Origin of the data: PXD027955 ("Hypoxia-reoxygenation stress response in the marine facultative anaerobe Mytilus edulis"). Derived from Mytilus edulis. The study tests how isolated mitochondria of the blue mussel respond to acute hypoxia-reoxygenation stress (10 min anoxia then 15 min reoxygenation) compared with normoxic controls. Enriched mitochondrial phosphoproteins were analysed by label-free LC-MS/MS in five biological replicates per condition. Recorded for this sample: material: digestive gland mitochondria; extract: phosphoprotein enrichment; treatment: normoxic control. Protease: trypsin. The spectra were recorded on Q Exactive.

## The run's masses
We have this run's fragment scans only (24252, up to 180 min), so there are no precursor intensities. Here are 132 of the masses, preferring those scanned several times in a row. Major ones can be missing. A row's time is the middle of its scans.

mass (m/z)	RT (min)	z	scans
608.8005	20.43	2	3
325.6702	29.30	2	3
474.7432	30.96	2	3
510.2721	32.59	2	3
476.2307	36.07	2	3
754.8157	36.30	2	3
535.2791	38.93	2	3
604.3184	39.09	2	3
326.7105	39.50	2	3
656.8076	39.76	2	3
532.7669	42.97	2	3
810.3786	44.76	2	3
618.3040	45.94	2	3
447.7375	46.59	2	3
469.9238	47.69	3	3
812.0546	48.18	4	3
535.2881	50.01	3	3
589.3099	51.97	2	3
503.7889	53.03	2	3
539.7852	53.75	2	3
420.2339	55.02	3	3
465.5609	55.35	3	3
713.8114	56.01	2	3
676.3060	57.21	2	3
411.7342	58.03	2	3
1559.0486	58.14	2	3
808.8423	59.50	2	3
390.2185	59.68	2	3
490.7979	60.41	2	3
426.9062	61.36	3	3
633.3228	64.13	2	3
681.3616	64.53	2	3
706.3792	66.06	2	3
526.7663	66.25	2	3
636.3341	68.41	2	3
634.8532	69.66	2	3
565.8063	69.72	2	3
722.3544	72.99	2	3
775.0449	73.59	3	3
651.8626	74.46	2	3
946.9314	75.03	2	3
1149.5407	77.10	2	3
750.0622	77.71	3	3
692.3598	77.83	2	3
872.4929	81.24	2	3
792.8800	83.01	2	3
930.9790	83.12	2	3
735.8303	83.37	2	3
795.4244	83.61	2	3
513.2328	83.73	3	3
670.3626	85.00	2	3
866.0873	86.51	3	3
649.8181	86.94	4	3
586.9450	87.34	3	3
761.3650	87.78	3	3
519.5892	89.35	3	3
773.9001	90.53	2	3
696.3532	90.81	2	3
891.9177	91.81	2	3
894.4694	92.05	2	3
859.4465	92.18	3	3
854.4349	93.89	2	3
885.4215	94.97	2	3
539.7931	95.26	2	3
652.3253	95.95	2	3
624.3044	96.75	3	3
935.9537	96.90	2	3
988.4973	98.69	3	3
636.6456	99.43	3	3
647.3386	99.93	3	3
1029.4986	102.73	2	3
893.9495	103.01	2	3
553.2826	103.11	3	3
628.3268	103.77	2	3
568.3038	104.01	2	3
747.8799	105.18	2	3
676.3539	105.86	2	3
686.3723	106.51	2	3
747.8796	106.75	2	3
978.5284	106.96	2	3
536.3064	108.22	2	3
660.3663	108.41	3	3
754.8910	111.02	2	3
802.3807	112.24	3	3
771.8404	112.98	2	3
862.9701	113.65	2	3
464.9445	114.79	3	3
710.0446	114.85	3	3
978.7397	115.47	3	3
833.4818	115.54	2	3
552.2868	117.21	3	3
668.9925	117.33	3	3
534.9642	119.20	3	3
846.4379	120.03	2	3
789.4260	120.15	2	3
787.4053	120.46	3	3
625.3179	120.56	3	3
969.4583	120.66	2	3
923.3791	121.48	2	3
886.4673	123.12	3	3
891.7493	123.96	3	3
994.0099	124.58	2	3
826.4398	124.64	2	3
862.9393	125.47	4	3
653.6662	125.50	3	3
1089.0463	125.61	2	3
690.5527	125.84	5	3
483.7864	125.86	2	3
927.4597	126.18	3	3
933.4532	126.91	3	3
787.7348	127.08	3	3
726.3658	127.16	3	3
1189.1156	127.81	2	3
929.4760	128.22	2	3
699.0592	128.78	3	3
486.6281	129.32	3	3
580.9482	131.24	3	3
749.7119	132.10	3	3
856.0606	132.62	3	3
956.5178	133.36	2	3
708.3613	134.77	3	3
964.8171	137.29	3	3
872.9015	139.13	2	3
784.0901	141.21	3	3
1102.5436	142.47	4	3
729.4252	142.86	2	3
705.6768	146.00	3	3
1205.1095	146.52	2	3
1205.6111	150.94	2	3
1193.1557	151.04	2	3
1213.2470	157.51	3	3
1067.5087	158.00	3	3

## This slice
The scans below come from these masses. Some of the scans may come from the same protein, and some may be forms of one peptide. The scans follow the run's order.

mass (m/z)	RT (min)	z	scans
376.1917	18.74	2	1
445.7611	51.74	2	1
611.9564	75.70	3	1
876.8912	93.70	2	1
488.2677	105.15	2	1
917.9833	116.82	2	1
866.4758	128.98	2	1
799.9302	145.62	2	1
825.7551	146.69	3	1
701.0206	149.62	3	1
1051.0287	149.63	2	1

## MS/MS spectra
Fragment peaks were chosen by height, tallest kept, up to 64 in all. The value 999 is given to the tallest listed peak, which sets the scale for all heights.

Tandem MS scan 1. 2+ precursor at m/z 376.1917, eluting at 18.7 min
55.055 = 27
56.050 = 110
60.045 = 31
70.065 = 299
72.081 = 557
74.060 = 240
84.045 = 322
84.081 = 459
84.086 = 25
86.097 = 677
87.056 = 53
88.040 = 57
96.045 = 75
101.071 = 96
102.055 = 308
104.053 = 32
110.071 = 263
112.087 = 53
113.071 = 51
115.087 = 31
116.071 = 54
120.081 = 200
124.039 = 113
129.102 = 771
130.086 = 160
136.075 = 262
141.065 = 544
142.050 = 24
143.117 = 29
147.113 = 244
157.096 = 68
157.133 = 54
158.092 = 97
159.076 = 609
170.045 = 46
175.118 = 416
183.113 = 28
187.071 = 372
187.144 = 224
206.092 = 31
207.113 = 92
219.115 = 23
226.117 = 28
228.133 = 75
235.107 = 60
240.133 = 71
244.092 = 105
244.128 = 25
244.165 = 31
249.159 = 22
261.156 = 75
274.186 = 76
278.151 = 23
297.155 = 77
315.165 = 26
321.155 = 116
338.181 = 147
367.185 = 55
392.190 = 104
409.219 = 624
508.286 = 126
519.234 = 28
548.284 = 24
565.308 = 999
Fragment assignments:
72.081,imm. V
84.045,imm. E-H2O
102.055,imm. E
112.087,imm. R-NH3
129.102,int(GV-CO)
136.075,imm. Y
157.096,int(GV)
158.092,y1-NH3
159.076,a2
175.118,y1
187.071,b2
207.113,int(AY-CO)
228.133,int(GVA)
235.107,int(AY)
244.092,b3
321.155,y2-NH3
338.181,y2
367.185,precursor-H2O(2+)
392.190,y3-NH3
409.219,y3
508.286,y4
548.284,y5-NH3
565.308,y5
Putative IDs:
- GEGVAYR - 90%
Protein: MYOF (MEDL_10205, A0A8S3QE80)

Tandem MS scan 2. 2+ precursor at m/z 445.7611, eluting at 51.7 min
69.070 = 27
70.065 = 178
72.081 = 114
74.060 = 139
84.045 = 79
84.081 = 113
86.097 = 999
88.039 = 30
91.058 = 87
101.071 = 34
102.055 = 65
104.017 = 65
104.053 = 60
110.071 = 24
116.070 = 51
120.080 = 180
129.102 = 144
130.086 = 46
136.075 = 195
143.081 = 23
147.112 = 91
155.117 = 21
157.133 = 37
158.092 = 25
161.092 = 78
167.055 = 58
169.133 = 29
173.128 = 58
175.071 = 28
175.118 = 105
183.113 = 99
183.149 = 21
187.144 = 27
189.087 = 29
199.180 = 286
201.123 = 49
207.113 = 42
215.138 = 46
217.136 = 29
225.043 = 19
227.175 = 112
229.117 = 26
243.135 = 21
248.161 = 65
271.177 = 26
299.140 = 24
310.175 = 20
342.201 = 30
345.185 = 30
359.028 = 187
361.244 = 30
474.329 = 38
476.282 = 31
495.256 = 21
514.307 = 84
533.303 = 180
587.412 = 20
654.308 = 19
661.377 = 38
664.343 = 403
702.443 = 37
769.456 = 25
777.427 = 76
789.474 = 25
Fragment assignments:
74.060,a1
84.081,imm. K-NH3
86.097,imm. L/I
88.039,imm. D
129.102,y1-H2O
130.086,y1-NH3
147.112,y1
161.092,a2
189.087,b2
248.161,y2
342.201,int(DIL)
361.244,y3
474.329,y4
587.412,y5
702.443,y6
789.474,y7
Putative IDs:
- TSDILLTK - 90%
Protein: CYP4B1 (MEDL_45659, A0A8S3TVS7)

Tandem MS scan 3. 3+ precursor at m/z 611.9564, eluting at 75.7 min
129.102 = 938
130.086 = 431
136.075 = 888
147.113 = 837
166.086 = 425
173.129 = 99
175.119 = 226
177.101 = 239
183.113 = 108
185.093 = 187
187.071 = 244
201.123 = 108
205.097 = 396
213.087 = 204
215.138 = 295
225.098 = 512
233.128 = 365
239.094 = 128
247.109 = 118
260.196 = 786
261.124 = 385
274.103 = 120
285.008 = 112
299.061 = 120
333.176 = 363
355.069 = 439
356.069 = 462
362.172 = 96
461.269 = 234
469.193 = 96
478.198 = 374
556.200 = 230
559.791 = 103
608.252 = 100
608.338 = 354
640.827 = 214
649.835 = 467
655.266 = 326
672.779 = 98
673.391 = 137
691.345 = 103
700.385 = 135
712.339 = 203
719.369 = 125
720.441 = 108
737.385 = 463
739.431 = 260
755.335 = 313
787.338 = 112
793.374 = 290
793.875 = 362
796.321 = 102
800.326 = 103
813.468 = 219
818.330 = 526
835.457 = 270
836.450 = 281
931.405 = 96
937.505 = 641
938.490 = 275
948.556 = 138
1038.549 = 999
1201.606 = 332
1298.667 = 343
Fragment assignments:
129.102,y1-H2O
130.086,y1-NH3
136.075,imm. Y
147.113,y1
173.129,int(TV-CO)
177.101,a2
183.113,int(TV-H2O)
185.093,int(DP-CO)
187.071,int(GE)
201.123,int(TV)
205.097,b2
213.087,int(DP)
233.128,int(PY-CO)
261.124,int(PY)
274.103,int(GES)
333.176,y3
362.172,int(PYT)
461.269,y4
608.338,y5
640.827,y11-H2O(2+)
649.835,y11(2+)
719.369,y6-H2O
737.385,y6
796.321,b7
836.450,y7
937.505,y8
1038.549,y9
1201.606,y10
1298.667,y11
Putative IDs:
- FGESDPYTTVEFKGEK - 99%
Protein: MYOF (MEDL_10205, A0A8S3QE80)

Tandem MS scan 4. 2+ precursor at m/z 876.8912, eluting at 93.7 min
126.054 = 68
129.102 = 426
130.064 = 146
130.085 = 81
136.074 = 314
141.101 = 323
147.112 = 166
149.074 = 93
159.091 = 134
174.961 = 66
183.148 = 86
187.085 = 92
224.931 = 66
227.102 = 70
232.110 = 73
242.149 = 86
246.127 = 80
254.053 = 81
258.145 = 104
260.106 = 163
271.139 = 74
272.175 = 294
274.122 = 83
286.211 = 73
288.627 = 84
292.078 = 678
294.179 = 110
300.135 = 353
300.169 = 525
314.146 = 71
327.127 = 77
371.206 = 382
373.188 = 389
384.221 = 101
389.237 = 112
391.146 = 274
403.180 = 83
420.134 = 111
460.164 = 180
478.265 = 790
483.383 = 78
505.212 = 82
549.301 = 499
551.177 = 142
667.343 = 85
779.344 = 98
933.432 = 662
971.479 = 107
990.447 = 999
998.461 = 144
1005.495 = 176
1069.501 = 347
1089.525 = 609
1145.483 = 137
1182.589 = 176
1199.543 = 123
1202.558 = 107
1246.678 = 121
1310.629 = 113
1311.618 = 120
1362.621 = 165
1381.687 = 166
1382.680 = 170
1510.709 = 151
Fragment assignments:
129.102,y1-H2O
130.085,y1-NH3
147.112,y1
232.110,int(C[Carbamidomethyl]V-CO)
246.127,int(C[Carbamidomethyl]I-CO)
260.106,int(C[Carbamidomethyl]V)
274.122,int(C[Carbamidomethyl]I)
292.078,b2
294.179,y2
327.127,int(GPGD)
373.188,int(VC[Carbamidomethyl]I)
391.146,b3
420.134,int(C[Carbamidomethyl]VC[Carbamidomethyl])
478.265,y4
549.301,y5
551.177,b4
779.344,y7
933.432,y9
990.447,y10
1089.525,y11
1362.621,y13
Putative IDs:
- MC[Carbamidomethyl]VC[Carbamidomethyl]IVGPGDDAPSFK - 99%
Protein: MYOF (MEDL_10205, A0A8S3QE80)
Likely interfering peptide: LWAAQIANGM[Oxidation]QYLEK (2+), giving b2 300.169, b3 371.206, y3 389.237, y8 998.461, y9 1069.501, y11 1310.629

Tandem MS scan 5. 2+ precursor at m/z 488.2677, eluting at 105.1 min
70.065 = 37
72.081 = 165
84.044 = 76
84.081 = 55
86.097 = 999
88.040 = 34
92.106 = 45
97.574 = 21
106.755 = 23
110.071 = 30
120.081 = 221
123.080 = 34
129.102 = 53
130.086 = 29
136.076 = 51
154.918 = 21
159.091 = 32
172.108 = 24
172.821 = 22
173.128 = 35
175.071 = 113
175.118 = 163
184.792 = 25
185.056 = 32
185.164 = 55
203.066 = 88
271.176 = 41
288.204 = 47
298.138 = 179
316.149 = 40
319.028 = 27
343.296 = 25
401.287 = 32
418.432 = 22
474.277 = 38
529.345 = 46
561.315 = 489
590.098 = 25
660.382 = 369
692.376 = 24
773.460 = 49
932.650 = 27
Fragment assignments:
72.081,imm. V
86.097,imm. L/I
88.040,a1
159.091,imm. W
175.071,a2
175.118,y1
185.056,b2-H2O
203.066,b2
271.176,y2-NH3
288.204,y2
298.138,b3-H2O
316.149,b3
474.277,y3
561.315,y4
660.382,y5
773.460,y6
Putative IDs:
- DSLVSWIR - 99%
Protein: Evolutionarily conserved signaling intermediate in Toll pathway, mitochondrial (MEDL_11830, A0A8S3QRP7)

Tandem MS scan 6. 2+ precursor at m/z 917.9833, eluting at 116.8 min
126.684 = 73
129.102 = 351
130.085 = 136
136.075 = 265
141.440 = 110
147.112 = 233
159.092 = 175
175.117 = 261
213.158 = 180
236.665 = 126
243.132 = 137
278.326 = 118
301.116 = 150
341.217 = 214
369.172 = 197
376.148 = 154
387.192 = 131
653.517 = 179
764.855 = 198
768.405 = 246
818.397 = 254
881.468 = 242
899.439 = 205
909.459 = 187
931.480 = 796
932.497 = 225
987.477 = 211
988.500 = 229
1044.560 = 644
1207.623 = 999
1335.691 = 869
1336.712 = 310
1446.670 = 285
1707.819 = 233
Fragment assignments:
136.075,imm. Y
175.117,y1
243.132,int(EL)
369.172,b3-H2O
387.192,b3
818.397,y7
909.459,precursor-NH3(2+)
931.480,y8
1044.560,y9
1207.623,y10
1335.691,y11
Putative IDs:
- KEELQYIIEEASNLR - 99%
Protein: MYOF (MEDL_10205, A0A8S3QE80)

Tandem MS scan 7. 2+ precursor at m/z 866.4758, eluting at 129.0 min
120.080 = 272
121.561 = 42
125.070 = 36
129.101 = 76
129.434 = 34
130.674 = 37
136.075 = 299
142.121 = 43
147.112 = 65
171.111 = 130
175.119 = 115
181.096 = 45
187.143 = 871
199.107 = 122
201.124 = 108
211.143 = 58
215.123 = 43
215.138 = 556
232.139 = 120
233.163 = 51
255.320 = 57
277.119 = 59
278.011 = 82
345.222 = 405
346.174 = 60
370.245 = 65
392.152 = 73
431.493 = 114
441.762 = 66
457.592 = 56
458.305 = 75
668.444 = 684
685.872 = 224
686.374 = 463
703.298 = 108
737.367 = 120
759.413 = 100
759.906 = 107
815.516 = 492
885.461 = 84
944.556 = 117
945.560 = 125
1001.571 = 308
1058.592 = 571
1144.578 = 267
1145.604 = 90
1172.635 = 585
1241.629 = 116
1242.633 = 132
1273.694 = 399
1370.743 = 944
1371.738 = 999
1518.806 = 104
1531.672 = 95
Fragment assignments:
120.080,imm. F
171.111,int(LG)
175.119,y1
181.096,int(PT-H2O)
187.143,a2
199.107,int(PT)
211.143,int(PL)
215.138,b2
232.139,y2
277.119,int(EF)
345.222,y3
346.174,int(FPT)
458.305,y4
668.444,y6
685.872,y13(2+)
759.413,y14(2+)
815.516,y7
944.556,y8
945.560,y8 13C
1001.571,y9
1058.592,y10
1172.635,y11
1273.694,y12
1370.743,y13
1371.738,y13 13C
Putative IDs:
- TIFPTNGGEFPLILGR - 99%
Protein: NAD(P)H oxidoreductase RTN4IP1, mitochondrial (MEDL_58556, A0A8S3UJP3)

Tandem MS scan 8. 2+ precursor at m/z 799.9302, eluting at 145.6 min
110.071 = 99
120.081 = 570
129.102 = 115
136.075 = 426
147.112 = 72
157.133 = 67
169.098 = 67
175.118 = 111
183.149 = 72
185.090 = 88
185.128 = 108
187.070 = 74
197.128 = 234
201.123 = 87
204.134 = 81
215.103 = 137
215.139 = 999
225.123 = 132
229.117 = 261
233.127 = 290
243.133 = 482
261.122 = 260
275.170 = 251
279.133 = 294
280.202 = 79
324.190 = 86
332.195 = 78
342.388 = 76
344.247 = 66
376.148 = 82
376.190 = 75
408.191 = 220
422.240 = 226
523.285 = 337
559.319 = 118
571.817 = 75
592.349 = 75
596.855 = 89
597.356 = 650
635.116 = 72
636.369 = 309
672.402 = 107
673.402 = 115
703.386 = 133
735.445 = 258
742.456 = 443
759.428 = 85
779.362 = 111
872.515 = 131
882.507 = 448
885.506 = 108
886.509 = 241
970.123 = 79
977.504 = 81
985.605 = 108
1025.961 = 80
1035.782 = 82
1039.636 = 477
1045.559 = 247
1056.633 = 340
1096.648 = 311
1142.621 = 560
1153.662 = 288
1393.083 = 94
Fragment assignments:
120.081,imm. F
129.102,y1-H2O
136.075,imm. Y
147.112,y1
204.134,y2
215.103,int(VD)
215.139,a2
225.123,b2-H2O
233.127,int(PY-CO)
243.133,b2
261.122,int(PY)
275.170,y3
324.190,b3-H2O
376.148,int(DPY)
408.191,int(PYF)
422.240,y4
523.285,y5
571.817,y10(2+)
636.369,y6
735.445,y7
882.507,y8
1045.559,y9
1142.621,y10
Putative IDs:
- ELVDPYFVLTFAGK - 99%
Protein: MYOF (MEDL_10205, A0A8S3QE80)

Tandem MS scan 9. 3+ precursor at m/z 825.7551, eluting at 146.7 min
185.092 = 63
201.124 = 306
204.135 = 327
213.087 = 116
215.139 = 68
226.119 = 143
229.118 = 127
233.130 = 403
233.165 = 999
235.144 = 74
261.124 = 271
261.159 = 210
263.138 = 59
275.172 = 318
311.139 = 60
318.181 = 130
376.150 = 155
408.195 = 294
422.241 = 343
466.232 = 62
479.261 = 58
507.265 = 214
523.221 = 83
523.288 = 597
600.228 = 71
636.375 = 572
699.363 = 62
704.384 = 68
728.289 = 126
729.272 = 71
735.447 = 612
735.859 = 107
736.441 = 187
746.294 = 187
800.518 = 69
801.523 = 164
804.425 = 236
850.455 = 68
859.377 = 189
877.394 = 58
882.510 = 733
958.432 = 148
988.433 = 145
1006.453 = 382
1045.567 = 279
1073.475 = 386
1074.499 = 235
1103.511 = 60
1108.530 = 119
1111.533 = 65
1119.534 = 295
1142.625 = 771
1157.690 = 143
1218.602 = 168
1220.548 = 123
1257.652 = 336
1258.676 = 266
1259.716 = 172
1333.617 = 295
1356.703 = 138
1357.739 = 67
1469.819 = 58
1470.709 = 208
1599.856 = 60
Against scan 8, the neutral mass is about 876.40 Da heavier. The peaks in common include scan 8's y3, y4, y5, y6, y7, y8, y9 and y10. Shifted by that mass: that scan's b2 to 1119.534 (b10 here).
Fragment assignments:
185.092,int(DP-CO)
204.135,y2
213.087,int(DP)
215.139,int(LT)
233.130,int(PY-CO)
233.165,a2
261.124,int(PY)
261.159,b2
275.172,y3
311.139,int(YF)
318.181,b3
376.150,int(DPY)
408.195,int(PYF)
422.241,y4
523.221,int(DPYF)
523.288,y5
636.375,y6
735.447,y7
882.510,y8
988.433,b9-H2O
1006.453,b9
1045.567,y9
1119.534,b10
1142.625,y10
1218.602,b11
1257.652,y11
1333.617,b12
1469.819,y13
Putative IDs:
- LFGSDDNKELVDPYFVLTFAGK - 99%
Protein: a variant or close relative of MYOF (MEDL_10205, A0A8S3QE80)

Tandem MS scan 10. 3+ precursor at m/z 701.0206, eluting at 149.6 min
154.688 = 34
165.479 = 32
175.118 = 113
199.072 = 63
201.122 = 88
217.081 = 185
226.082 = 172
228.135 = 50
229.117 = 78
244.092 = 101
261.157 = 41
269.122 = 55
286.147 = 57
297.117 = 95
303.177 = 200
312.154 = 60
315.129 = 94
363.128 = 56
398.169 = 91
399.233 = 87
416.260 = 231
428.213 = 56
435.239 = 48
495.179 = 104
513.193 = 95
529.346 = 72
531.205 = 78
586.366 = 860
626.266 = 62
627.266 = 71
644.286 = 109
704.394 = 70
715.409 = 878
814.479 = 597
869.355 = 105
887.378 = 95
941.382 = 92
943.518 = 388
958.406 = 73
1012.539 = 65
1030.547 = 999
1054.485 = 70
Fragment assignments:
175.118,y1
199.072,int(TD-H2O)
201.122,int(IS)
217.081,int(TD)
226.082,b2-H2O
228.135,int(IN)
229.117,int(DI)
244.092,b2
286.147,y2-NH3
297.117,b3-H2O
303.177,y2
315.129,b3
398.169,b4-H2O
399.233,y3-NH3
416.260,y3
428.213,int(INEA)
513.193,b5-H2O
529.346,y4
531.205,b5
586.366,y5
627.266,b6-NH3
644.286,b6
715.409,y6
814.479,y7
869.355,b8-H2O
887.378,b8
941.382,b9-NH3
943.518,y8
958.406,b9
1012.539,y9-H2O
1030.547,y9
Putative IDs:
- ENATDINEAISEVEGILQR - 99%
Protein: MYOF (MEDL_10205, A0A8S3QE80)

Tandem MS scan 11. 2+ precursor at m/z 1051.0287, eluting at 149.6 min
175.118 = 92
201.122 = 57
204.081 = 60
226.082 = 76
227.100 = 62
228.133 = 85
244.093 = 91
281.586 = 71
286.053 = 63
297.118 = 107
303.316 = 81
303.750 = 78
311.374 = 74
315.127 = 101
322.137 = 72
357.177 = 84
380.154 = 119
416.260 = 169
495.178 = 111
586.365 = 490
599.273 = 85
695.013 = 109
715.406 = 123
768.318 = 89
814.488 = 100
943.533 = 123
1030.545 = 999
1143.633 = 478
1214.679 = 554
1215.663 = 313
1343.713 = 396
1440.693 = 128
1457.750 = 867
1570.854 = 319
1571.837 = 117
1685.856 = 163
The same neutral mass as scan 10, in a different charge state and at about the same time. Recurring here: scan 10's b3, y1, y3, y5, y6, y7, y8 and y9.
Fragment assignments:
175.118,y1
201.122,int(IS)
226.082,b2-H2O
228.133,int(IN)
244.093,b2
297.118,b3-H2O
315.127,b3
357.177,int(INE)
416.260,y3
586.365,y5
715.406,y6
814.488,y7
943.533,y8
1030.545,y9
1143.633,y10
1214.679,y11
1343.713,y12
1457.750,y13
1570.854,y14
1685.856,y15
Putative IDs:
- ENATDINEAISEVEGILQR - 99%
Protein: MYOF (MEDL_10205, A0A8S3QE80)

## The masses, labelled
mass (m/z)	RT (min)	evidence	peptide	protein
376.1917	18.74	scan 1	GEGVAYR	MYOF (A0A8S3QE80)
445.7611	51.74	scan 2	TSDILLTK	CYP4B1 (A0A8S3TVS7)
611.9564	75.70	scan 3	FGESDPYTTVEFKGEK	MYOF (A0A8S3QE80)
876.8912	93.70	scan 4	MC[Carbamidomethyl]VC[Carbamidomethyl]IVGPGDDAPSFK	MYOF (A0A8S3QE80)
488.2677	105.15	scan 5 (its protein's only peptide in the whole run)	DSLVSWIR	Evolutionarily conserved signaling intermediate in Toll pathway, mitochondrial (A0A8S3QRP7) (rests on one peptide)
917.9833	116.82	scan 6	KEELQYIIEEASNLR	MYOF (A0A8S3QE80)
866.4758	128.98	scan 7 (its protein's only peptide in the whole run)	TIFPTNGGEFPLILGR	NAD(P)H oxidoreductase RTN4IP1, mitochondrial (A0A8S3UJP3) (rests on one peptide)
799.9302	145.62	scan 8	ELVDPYFVLTFAGK	MYOF (A0A8S3QE80)
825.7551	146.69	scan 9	LFGSDDNKELVDPYFVLTFAGK	a variant or close relative of MYOF (A0A8S3QE80)
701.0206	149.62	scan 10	ENATDINEAISEVEGILQR	MYOF (A0A8S3QE80)
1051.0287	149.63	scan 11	ENATDINEAISEVEGILQR	MYOF (A0A8S3QE80)

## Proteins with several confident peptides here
- Scans 1, 3, 4, 6, 8, 9, 10 and 11: 7 peptides of MYOF (MEDL_10205, A0A8S3QE80) or of its close relatives.